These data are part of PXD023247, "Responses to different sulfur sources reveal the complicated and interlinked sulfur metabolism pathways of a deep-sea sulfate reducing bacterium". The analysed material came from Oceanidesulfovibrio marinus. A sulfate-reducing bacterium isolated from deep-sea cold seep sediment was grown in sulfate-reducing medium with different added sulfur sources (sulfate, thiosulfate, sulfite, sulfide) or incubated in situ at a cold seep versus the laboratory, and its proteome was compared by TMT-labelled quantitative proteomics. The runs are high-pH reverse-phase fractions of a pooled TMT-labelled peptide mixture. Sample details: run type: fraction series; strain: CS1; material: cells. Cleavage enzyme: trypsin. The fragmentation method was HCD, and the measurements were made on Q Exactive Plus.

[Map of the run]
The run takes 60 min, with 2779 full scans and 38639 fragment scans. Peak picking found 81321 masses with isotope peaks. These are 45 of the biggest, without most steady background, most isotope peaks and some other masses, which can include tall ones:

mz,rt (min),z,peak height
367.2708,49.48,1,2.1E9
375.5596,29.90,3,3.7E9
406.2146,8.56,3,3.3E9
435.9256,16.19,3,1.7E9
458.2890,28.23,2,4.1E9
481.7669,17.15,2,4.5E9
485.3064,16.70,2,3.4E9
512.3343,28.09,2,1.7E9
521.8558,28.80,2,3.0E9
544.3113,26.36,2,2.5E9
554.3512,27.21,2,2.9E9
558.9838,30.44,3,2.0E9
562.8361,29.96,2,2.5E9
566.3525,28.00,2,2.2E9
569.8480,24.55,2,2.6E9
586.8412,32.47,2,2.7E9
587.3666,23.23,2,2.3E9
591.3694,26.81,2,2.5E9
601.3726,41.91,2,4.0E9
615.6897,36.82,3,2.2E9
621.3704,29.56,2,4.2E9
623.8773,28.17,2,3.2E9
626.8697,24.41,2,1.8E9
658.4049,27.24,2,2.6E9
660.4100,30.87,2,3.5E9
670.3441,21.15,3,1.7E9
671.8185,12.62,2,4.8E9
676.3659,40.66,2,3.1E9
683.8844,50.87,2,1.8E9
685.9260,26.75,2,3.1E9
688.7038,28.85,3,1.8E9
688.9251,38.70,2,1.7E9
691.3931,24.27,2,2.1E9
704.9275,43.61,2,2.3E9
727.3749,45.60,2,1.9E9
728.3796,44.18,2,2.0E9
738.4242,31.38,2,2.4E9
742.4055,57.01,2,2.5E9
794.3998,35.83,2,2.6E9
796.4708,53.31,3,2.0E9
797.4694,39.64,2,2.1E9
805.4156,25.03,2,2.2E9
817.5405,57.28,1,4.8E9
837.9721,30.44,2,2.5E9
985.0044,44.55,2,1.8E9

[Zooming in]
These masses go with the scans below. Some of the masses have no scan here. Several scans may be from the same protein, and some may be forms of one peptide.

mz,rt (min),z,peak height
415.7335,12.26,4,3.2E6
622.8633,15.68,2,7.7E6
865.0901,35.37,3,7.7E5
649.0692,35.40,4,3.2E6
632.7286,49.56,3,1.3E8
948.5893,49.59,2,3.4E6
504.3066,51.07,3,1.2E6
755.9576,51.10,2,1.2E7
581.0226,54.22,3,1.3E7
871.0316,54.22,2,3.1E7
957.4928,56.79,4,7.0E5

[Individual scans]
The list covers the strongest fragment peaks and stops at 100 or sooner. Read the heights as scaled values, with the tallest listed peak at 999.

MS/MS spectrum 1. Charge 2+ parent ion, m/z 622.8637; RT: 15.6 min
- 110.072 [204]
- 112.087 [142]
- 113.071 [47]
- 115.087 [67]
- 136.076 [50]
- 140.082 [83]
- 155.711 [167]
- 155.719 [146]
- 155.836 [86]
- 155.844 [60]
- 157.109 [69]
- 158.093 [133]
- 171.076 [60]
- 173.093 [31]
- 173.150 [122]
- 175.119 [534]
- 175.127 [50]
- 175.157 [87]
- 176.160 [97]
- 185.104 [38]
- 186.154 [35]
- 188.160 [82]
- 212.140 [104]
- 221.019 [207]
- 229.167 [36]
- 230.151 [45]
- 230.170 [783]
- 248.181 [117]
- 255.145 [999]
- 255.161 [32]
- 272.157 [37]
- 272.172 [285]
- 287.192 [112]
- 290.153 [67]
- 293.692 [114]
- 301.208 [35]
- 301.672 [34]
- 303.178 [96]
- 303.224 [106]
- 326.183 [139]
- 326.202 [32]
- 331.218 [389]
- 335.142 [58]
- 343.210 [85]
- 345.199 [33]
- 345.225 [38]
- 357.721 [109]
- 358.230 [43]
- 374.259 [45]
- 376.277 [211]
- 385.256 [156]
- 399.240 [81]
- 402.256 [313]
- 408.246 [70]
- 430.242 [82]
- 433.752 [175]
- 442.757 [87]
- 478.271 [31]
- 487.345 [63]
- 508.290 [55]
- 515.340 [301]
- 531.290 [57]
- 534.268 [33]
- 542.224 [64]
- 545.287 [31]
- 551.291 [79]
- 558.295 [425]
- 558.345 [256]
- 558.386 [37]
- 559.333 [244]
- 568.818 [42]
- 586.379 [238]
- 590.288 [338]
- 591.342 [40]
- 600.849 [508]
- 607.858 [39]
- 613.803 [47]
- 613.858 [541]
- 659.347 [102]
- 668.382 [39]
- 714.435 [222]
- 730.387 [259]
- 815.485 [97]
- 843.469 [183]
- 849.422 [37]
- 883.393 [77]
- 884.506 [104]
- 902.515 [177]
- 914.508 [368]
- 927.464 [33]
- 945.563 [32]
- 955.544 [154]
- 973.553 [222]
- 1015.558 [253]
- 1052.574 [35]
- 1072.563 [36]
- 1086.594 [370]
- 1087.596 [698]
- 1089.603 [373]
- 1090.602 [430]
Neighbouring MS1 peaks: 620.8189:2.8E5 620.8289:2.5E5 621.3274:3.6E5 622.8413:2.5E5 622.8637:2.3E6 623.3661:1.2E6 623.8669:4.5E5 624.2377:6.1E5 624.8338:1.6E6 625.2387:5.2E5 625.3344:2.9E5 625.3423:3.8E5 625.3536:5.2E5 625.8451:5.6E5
First choice: (+229.16)-TALAQTSAPR (secure, 99%)
Source protein: Uncharacterized protein (DQK91_08450, A0A6P1ZJ42)
Matched peaks: 112.087 (immonium R-NH3); 157.109 (y1-H2O); 158.093 (y1-NH3); 175.119 (y1); 230.170 (cleaved tag); 255.145 (y2-NH3); 272.172 (y2); 303.224 (a1); 326.183 (y3-NH3); 331.218 (b1); 343.210 (y3); 374.259 (a2); 402.256 (b2); 430.242 (y4); 487.345 (a3); 515.340 (b3); 531.290 (y5); 558.386 (a4); 586.379 (b4); 613.858 (parent-H2O^2); 659.347 (y6); 714.435 (b5); 730.387 (y7); 815.485 (b6); 843.469 (y8); 884.506 (b7-H2O); 902.515 (b7); 914.508 (y9); 945.563 (a8); 955.544 (b8-H2O); 973.553 (b8)

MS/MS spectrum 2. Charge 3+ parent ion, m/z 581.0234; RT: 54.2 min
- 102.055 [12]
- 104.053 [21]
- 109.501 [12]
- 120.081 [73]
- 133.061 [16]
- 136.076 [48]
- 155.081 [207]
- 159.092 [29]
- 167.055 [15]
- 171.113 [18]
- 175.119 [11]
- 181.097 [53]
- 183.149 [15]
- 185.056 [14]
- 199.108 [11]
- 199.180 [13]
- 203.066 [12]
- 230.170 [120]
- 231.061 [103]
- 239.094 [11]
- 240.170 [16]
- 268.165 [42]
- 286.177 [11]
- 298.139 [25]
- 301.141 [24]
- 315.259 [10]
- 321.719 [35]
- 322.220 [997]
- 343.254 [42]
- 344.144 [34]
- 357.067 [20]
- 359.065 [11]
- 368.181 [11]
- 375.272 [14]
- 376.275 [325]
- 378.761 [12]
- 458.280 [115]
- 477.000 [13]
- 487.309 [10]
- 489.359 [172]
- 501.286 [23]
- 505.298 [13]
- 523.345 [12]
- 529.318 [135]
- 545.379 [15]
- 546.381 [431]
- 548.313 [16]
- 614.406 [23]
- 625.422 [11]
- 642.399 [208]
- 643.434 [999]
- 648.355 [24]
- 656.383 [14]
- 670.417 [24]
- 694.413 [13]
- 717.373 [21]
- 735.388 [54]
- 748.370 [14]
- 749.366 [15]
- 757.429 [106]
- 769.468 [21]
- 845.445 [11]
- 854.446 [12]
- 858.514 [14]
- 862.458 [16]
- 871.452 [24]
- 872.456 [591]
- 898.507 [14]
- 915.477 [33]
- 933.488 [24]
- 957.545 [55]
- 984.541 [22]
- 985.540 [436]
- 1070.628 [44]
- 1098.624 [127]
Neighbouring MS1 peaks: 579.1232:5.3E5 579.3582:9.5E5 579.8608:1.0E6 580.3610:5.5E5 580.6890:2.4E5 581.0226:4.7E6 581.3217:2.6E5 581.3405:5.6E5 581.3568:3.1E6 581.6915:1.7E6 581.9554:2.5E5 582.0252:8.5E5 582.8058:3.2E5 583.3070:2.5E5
First choice: (+229.16)-LDAIN(+0.98)DLIPGLK(+229.16) (secure, 99%)
Source protein: Dabb family protein (DQK91_08860, A0A6P1ZHN5)
Matched peaks: 155.081 (int. PG); 171.113 (int. GL); 203.066 (int. N(+0.98)D-CO); 230.170 (cleaved tag); 231.061 (int. N(+0.98)D); 268.165 (int. IPG); 315.259 (a1); 322.220 (y4^2); 343.254 (b1); 344.144 (int. IN(+0.98)D); 376.275 (y1); 378.761 (y5^2); 458.280 (b2); 489.359 (y2); 529.318 (b3); 546.381 (y3); 614.406 (a4); 625.422 (y4-H2O); 642.399 (b4); 643.434 (y4); 757.429 (b5); 854.446 (b6-H2O); 872.456 (b6); 957.545 (a7); 985.540 (b7); 1070.628 (a8); 1098.624 (b8)

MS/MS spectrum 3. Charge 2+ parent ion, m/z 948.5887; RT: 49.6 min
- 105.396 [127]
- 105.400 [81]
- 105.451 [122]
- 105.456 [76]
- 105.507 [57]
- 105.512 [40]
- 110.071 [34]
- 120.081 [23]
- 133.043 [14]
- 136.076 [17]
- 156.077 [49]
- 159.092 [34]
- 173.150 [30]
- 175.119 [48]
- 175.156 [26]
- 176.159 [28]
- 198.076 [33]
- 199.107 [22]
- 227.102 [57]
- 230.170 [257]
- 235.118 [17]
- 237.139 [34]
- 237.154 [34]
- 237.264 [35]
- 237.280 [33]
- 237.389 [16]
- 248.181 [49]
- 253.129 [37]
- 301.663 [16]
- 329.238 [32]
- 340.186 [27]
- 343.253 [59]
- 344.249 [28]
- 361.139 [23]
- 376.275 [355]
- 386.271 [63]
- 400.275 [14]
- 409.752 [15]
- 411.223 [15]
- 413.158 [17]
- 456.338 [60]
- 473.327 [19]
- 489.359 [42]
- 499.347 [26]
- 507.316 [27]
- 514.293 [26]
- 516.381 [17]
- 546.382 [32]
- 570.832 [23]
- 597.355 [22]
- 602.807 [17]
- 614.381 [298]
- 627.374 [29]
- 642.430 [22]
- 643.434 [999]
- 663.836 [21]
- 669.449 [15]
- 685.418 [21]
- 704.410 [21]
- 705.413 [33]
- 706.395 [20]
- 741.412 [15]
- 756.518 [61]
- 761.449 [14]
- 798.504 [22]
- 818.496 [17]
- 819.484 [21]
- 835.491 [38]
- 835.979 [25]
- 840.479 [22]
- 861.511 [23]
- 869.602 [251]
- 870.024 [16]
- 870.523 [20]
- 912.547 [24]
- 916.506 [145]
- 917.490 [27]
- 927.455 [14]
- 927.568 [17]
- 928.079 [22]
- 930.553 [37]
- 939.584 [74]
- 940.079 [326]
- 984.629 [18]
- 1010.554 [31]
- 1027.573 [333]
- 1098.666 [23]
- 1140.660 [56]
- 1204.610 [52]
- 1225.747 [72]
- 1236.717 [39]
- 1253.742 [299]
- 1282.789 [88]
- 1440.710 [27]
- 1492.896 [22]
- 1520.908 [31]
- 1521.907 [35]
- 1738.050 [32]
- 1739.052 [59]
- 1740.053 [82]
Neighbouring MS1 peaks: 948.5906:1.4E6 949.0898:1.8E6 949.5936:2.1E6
Relative to scan 2, this peptide measures about 155.11 Da heavier. Recurring here: that scan's y1, y2, y3 and y4. Shifted by that mass: scan 2's b5 to 912.547 (b6 here), b6 to 1027.573 (b7 here), b7 to 1140.660 (b8 here), b8 to 1253.742 (b9 here).
First choice: (+229.16)-RLDAINDLIPGLK(+229.16) (secure, 99%)
Source protein: Dabb family protein (DQK91_08860, A0A6P1ZHN5)
Matched peaks: 230.170 (cleaved tag); 376.275 (y1); 386.271 (b1); 489.359 (y2); 514.293 (b7^2); 546.382 (y3); 570.832 (b8^2); 597.355 (b3-NH3); 614.381 (b3); 627.374 (b9^2); 643.434 (y4); 685.418 (b4); 704.410 (b11^2); 756.518 (y5); 798.504 (b5); 869.602 (y6); 912.547 (b6); 939.584 (parent-H2O^2); 940.079 (parent-NH3^2); 984.629 (y7); 1010.554 (b7-NH3); 1027.573 (b7); 1098.666 (y8); 1140.660 (b8); 1225.747 (a9); 1236.717 (b9-NH3); 1253.742 (b9); 1282.789 (y10); 1492.896 (y12-H2O); 1520.908 (b12); 1521.907 (b12 isotope)

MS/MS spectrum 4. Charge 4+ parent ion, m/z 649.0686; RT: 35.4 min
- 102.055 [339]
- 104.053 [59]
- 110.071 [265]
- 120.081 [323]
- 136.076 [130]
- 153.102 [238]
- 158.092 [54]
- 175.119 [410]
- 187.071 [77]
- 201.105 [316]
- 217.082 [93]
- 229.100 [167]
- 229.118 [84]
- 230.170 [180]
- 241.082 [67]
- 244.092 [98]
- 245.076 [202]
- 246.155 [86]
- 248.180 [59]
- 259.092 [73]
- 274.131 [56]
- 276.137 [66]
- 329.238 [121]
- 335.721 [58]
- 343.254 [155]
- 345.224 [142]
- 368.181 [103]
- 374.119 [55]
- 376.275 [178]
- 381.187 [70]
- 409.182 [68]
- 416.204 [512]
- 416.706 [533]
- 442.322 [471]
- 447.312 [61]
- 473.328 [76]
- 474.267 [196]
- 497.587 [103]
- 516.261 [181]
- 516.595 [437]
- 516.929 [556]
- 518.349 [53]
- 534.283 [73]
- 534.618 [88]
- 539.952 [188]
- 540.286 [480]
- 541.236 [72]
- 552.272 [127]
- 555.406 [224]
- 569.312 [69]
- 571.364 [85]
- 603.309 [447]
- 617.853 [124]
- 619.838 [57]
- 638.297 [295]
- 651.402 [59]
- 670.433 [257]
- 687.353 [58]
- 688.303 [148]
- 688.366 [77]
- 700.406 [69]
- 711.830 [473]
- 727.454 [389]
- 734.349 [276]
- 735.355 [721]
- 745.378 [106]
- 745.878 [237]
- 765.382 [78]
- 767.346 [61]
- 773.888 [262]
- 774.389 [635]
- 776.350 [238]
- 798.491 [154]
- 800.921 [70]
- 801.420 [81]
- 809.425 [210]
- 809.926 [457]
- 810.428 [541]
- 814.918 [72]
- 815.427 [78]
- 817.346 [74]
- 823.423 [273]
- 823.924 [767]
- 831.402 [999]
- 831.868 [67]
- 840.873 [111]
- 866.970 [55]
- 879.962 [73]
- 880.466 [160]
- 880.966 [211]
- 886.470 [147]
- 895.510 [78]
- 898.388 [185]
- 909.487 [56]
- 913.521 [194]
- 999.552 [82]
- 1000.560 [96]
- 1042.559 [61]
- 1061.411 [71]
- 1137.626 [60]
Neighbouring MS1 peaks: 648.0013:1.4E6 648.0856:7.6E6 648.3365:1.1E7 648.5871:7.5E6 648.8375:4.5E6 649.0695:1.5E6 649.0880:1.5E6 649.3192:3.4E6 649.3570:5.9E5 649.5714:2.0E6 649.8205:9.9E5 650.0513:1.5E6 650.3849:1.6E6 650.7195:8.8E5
First choice: (+229.16)-IVLDGADEEFGDRPDPYYHR (secure, 99%)
Source protein: Glycosyltransferase (DQK91_00950, A0A6P1ZMK6)
Matched peaks: 102.055 (immonium E); 110.071 (immonium H); 120.081 (immonium F); 136.076 (immonium Y); 158.092 (y1-NH3); 175.119 (y1); 230.170 (cleaved tag); 244.092 (int. DGA); 343.254 (b1); 368.181 (y5^2); 374.119 (int. DEE); 442.322 (b2); 552.272 (y8^2); 555.406 (b3); 670.433 (b4); 711.830 (y11^2); 727.454 (b5); 735.355 (y5); 767.346 (y12-H2O^2); 776.350 (y12^2); 798.491 (b6); 831.868 (y13-H2O^2); 840.873 (y13^2); 895.510 (b7-H2O); 898.388 (y14^2); 913.521 (b7); 1042.559 (b8)
Probably co-isolated: (+229.16)-VLEEGEIHTHDGVIPMEEVAR, 4+, precursor 648.09. Ions: 246.155 (y2); 345.224 (y3); 474.267 (y4); 571.364 (b3); 603.309 (y5); 700.406 (b4); 734.349 (y6); 831.402 (y7); 886.470 (b6); 999.552 (b7)

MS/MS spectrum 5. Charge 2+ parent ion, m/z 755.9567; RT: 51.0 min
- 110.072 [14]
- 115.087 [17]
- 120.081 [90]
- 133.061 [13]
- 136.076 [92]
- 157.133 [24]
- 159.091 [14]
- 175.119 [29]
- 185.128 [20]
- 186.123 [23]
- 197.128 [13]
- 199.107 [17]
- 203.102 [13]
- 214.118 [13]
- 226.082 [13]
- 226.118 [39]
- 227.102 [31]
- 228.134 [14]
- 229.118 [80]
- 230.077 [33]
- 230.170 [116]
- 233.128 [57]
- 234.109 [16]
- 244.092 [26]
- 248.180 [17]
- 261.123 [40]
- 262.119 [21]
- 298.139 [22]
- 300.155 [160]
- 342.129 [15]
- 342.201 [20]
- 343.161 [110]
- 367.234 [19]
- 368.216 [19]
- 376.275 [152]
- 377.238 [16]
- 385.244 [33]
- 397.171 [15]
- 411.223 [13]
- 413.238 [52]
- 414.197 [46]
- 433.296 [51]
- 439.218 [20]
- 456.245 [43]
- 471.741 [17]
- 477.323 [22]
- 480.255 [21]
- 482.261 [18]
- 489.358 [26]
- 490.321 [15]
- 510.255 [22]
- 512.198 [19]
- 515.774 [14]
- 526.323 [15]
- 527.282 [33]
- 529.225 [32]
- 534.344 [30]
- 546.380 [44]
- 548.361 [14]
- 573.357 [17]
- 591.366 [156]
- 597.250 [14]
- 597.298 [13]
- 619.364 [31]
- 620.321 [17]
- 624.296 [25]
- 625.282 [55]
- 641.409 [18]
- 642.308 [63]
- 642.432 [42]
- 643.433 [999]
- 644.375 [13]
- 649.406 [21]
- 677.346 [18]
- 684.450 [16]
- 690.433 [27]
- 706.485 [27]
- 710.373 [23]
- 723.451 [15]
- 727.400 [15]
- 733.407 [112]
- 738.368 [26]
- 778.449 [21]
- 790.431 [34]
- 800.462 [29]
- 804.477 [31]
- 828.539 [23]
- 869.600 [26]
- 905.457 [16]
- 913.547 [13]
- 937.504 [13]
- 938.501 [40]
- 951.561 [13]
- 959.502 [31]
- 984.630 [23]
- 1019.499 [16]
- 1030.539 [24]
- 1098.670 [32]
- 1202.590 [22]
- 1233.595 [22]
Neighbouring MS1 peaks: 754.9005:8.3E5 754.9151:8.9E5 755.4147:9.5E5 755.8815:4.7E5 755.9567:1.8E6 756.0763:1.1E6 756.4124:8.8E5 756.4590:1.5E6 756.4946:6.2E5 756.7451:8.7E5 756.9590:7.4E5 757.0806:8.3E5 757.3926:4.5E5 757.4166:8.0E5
Relative to scan 2, this peptide measures about 230.15 Da lighter. Shared peaks include that scan's y1, y2, y3 and y4. Moved by the same mass: that scan's b5 to 527.282, b6 to 642.308.
First choice: LDAINDLIPGLK(+229.16) (secure, 99%)
Source protein: Dabb family protein (DQK91_08860, A0A6P1ZHN5)
Matched peaks: 157.133 (int. AI-CO); 185.128 (int. AI); 228.134 (int. IN); 229.118 (b2); 230.077 (int. ND); 230.170 (cleaved tag); 300.155 (b3); 342.201 (int. DLI); 343.161 (int. IND); 376.275 (y1); 385.244 (a4); 413.238 (b4); 414.197 (int. DAIN); 456.245 (int. INDL); 489.358 (y2); 510.255 (b5-NH3); 527.282 (b5); 546.380 (y3); 624.296 (b6-H2O); 625.282 (b6-NH3); 642.308 (b6); 643.433 (y4); 738.368 (b7-NH3); 869.600 (y6); 984.630 (y7); 1098.670 (y8)

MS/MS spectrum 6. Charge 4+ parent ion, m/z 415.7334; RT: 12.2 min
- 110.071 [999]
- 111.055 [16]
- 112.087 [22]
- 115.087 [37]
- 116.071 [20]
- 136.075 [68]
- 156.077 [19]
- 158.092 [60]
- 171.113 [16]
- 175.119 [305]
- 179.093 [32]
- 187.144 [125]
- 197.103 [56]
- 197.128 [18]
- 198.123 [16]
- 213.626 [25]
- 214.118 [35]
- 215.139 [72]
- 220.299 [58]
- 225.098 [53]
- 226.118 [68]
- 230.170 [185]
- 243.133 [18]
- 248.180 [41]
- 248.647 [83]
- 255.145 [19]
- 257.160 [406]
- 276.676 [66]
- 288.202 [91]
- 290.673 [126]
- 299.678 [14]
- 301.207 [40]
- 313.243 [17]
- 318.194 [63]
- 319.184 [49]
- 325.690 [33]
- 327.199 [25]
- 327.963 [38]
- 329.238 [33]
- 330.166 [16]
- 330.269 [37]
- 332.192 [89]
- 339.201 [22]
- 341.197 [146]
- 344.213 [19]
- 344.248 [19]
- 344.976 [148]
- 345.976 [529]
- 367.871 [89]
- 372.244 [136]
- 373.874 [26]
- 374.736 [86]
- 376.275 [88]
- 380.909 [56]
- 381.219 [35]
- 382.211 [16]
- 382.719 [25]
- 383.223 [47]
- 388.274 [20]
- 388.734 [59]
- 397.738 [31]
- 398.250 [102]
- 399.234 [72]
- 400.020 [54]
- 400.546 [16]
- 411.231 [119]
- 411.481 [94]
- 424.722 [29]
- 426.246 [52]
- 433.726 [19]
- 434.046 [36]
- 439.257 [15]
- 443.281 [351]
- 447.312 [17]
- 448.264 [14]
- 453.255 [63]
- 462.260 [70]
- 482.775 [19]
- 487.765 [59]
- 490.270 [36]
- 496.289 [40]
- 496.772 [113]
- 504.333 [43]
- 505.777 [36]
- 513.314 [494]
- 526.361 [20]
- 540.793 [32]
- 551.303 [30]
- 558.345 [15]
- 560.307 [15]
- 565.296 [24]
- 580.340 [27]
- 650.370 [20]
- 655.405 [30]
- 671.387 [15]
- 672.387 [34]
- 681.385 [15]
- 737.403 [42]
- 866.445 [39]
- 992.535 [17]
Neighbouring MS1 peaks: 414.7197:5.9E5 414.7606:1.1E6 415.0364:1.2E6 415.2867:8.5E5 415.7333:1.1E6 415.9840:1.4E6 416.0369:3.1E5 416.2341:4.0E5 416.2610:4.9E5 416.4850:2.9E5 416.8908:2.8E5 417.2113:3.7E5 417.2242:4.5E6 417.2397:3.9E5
First choice: (+229.16)-AAAHTLESHPQIR (secure, 99%)
Source protein: GTP cyclohydrolase FolE2 (folE2, A0A6P1ZII9)
Matched peaks: 110.071 (immonium H); 112.087 (immonium R-NH3); 158.092 (y1-NH3); 175.119 (y1); 187.144 (int. TL-CO); 197.103 (int. SH-CO); 197.128 (int. TL-H2O); 198.123 (int. PQ-CO); 215.139 (int. TL); 225.098 (int. SH); 226.118 (int. PQ); 230.170 (cleaved tag); 243.133 (int. LE); 248.647 (y4-NH3^2); 257.160 (y4^2); 288.202 (y2); 290.673 (b4^2); 301.207 (b1); 325.690 (y5^2); 330.166 (int. LES); 332.192 (b5-H2O^2); 339.201 (int. PQI); 341.197 (b5^2); 344.248 (a2); 372.244 (b2); 388.734 (b6-H2O^2); 397.738 (b6^2); 398.250 (y3-H2O); 399.234 (y3-NH3); 411.231 (parent-H2O^4); 411.481 (parent-H2O^4 isotope); 424.722 (y7-H2O^2); 433.726 (y7^2); 443.281 (b3); 453.255 (b7-H2O^2); 462.260 (b7^2); 490.270 (y8^2); 496.289 (y4-NH3); 496.772 (b8-H2O^2); 505.777 (b8^2); 513.314 (y4); 540.793 (y9^2); 565.296 (b9-H2O^2); 580.340 (b4); 650.370 (y5); 681.385 (b5); 737.403 (y6); 866.445 (y7); 992.535 (b8-H2O)

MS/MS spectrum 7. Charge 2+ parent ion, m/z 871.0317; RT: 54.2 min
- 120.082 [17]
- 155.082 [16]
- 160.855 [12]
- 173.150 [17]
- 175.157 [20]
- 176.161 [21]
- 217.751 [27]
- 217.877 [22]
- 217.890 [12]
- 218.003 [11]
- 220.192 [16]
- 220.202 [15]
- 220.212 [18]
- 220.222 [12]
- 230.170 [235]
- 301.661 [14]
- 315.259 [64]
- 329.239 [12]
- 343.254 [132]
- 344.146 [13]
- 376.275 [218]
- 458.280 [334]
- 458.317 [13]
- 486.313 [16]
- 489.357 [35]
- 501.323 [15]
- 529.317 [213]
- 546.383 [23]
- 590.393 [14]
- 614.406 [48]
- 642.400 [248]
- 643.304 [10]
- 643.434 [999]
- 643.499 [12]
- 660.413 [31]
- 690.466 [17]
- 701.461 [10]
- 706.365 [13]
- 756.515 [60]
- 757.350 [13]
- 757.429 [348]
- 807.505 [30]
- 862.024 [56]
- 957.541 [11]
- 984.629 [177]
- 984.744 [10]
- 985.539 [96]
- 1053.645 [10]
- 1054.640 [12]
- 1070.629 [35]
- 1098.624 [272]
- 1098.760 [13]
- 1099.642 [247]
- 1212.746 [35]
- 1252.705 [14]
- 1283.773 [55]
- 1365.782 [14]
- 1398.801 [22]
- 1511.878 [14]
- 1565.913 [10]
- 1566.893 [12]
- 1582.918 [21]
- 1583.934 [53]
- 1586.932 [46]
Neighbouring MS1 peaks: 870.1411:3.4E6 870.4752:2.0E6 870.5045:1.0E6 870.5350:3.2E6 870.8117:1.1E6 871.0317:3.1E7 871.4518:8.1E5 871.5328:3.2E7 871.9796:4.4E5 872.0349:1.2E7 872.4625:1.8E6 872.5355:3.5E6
The same neutral mass as scan 2, in a different charge state and at about the same time. Recurring here: scan 2's b4, b5, b7, b8, y1, y2, y3 and y4.
First choice: (+229.16)-LDAIN(+0.98)DLIPGLK(+229.16) (secure, 99%)
Source protein: Dabb family protein (DQK91_08860, A0A6P1ZHN5)
Matched peaks: 155.082 (int. PG); 230.170 (cleaved tag); 315.259 (a1); 343.254 (b1); 344.146 (int. IN(+0.98)D); 376.275 (y1); 458.280 (b2); 489.357 (y2); 501.323 (a3); 529.317 (b3); 546.383 (y3); 614.406 (a4); 642.400 (b4); 643.434 (y4); 756.515 (y5); 757.429 (b5); 862.024 (parent-H2O^2); 957.541 (a7); 984.629 (y7); 985.539 (b7); 1070.629 (a8); 1098.624 (b8); 1212.746 (y9); 1252.705 (b10); 1283.773 (y10); 1365.782 (b11); 1398.801 (y11)

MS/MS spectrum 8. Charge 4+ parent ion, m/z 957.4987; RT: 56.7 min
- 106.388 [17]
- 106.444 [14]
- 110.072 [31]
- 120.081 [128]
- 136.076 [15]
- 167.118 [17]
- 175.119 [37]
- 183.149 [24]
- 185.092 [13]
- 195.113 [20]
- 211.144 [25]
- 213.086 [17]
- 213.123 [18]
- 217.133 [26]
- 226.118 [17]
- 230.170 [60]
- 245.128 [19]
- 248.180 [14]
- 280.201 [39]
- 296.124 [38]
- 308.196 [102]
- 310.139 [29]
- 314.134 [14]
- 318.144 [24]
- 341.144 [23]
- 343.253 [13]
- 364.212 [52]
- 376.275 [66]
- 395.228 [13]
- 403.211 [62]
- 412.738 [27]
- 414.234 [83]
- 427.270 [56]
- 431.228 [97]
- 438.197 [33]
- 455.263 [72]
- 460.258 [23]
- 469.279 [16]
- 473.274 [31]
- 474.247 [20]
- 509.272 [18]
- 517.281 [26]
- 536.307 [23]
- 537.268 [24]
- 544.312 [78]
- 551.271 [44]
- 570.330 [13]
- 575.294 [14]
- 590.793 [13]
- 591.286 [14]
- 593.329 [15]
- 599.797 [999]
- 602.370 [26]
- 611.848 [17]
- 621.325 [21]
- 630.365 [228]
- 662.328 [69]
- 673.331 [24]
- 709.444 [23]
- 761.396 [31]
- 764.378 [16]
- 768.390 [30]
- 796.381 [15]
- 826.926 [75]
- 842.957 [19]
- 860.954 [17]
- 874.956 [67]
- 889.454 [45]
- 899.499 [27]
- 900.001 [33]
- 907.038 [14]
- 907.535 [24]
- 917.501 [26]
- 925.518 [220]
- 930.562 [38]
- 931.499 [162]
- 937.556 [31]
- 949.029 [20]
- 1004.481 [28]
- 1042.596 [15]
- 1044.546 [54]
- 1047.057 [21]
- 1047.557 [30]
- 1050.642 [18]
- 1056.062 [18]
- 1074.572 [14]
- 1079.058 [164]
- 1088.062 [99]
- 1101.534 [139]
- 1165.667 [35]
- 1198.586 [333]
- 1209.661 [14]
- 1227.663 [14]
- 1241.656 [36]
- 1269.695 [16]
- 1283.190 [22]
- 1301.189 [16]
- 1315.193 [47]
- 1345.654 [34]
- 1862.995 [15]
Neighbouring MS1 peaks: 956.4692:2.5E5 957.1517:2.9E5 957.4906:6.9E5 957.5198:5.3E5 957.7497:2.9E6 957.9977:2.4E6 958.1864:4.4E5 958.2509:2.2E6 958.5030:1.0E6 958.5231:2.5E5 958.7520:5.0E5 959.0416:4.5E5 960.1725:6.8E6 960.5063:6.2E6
First choice: (+229.16)-TEGLPPLLDGM(+15.99)IEHLPESPPLFPPDQVSTAPMR (secure, 99%)
Source protein: GTPase Era (era, A0A6P1ZP37)
Matched peaks: 110.072 (immonium H); 120.081 (immonium F); 167.118 (int. PP-CO); 175.119 (y1); 183.149 (int. LP-CO); 185.092 (int. SP); 195.113 (int. PP); 211.144 (int. LP); 213.086 (int. PD); 217.133 (int. FP-CO); 230.170 (cleaved tag); 245.128 (int. FP); 296.124 (int. PES-H2O); 308.196 (int. LPP); 310.139 (int. PPD); 314.134 (int. PES); 341.144 (int. PDQ); 395.228 (int. SPPL); 403.211 (y3); 438.197 (int. PPDQ); 455.263 (int. PPLF); 460.258 (b2); 474.247 (y4); 517.281 (b3); 536.307 (int. PPLLD); 537.268 (int. PPDQV); 551.271 (y10^2); 575.294 (y5); 590.793 (y11-H2O^2); 591.286 (y11-NH3^2); 593.329 (int. PPLLDG); 599.797 (y11^2); 602.370 (a4); 621.325 (int. PESPPL); 630.365 (b4); 662.328 (y6); 673.331 (y12^2); 761.396 (y7); 826.926 (y15^2); 874.956 (b14^2); 889.454 (y8); 931.499 (b15^2); 937.556 (b7); 1004.481 (y9); 1044.546 (b17^2); 1050.642 (b8); 1079.058 (b18-H2O^2); 1088.062 (b18^2); 1101.534 (y10); 1165.667 (b9); 1198.586 (y11); 1241.656 (b21^2); 1315.193 (b22^2); 1345.654 (y12)

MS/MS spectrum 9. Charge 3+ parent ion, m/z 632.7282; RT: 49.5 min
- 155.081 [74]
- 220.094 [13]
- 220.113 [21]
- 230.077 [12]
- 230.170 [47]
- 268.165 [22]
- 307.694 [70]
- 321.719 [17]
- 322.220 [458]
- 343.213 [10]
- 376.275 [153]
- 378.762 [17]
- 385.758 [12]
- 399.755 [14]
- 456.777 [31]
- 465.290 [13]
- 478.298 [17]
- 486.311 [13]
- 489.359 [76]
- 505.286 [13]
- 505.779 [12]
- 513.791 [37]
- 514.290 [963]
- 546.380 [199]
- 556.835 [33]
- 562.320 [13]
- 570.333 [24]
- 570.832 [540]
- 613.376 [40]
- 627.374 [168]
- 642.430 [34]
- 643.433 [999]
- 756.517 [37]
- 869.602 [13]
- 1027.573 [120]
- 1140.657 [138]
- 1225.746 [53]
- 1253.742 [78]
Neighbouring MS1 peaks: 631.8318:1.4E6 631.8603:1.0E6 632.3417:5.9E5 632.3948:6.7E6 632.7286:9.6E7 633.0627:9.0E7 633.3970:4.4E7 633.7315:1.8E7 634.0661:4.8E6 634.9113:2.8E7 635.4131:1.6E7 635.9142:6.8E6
Same neutral mass as scan 3, in a different charge state and at about the same time. Recurring here: that scan's b9, b9^2, y1, y2, y3, y4, y5 and y6.
First choice: (+229.16)-RLDAINDLIPGLK(+229.16) (secure, 99%)
Source protein: Dabb family protein (DQK91_08860, A0A6P1ZHN5)
Matched peaks: 155.081 (int. PG); 230.077 (int. ND); 230.170 (cleaved tag); 268.165 (int. IPG); 307.694 (b3^2); 322.220 (y4^2); 343.213 (b4^2); 376.275 (y1); 378.762 (y5^2); 399.755 (b5^2); 456.777 (b6^2); 489.359 (y2); 505.286 (b7-H2O^2); 505.779 (b7-NH3^2); 514.290 (b7^2); 546.380 (y3); 562.320 (b8-NH3^2); 570.832 (b8^2); 627.374 (b9^2); 643.433 (y4); 756.517 (y5); 869.602 (y6); 1027.573 (b7); 1140.657 (b8); 1225.746 (a9); 1253.742 (b9)

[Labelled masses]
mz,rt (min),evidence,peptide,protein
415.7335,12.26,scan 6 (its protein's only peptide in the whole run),(+229.16)-AAAHTLESHPQIR,folE2 (rests on one peptide)
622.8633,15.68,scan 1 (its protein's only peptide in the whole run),(+229.16)-TALAQTSAPR,Uncharacterized protein (A0A6P1ZJ42) (rests on one peptide)
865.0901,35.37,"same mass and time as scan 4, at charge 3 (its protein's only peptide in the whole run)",(+229.16)-IVLDGADEEFGDRPDPYYHR,Glycosyltransferase (A0A6P1ZMK6) (rests on one peptide)
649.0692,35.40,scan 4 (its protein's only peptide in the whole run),(+229.16)-IVLDGADEEFGDRPDPYYHR,Glycosyltransferase (A0A6P1ZMK6) (rests on one peptide)
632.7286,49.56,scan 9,(+229.16)-RLDAINDLIPGLK(+229.16),Dabb family protein (A0A6P1ZHN5)
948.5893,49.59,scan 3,(+229.16)-RLDAINDLIPGLK(+229.16),Dabb family protein (A0A6P1ZHN5)
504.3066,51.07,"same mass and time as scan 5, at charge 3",LDAINDLIPGLK(+229.16),Dabb family protein (A0A6P1ZHN5)
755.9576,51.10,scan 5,LDAINDLIPGLK(+229.16),Dabb family protein (A0A6P1ZHN5)
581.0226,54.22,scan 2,(+229.16)-LDAIN(+0.98)DLIPGLK(+229.16),Dabb family protein (A0A6P1ZHN5)
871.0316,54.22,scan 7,(+229.16)-LDAIN(+0.98)DLIPGLK(+229.16),Dabb family protein (A0A6P1ZHN5)
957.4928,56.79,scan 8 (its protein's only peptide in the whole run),(+229.16)-TEGLPPLLDGM(+15.99)IEHLPESPPLFPPDQVSTAPMR,era (rests on one peptide)

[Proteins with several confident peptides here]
- Scans 2, 3, 5, 7 and 9: 2 peptides of Dabb family protein (DQK91_08860, A0A6P1ZHN5). These scans cover residues 25-37 of its 96 residues.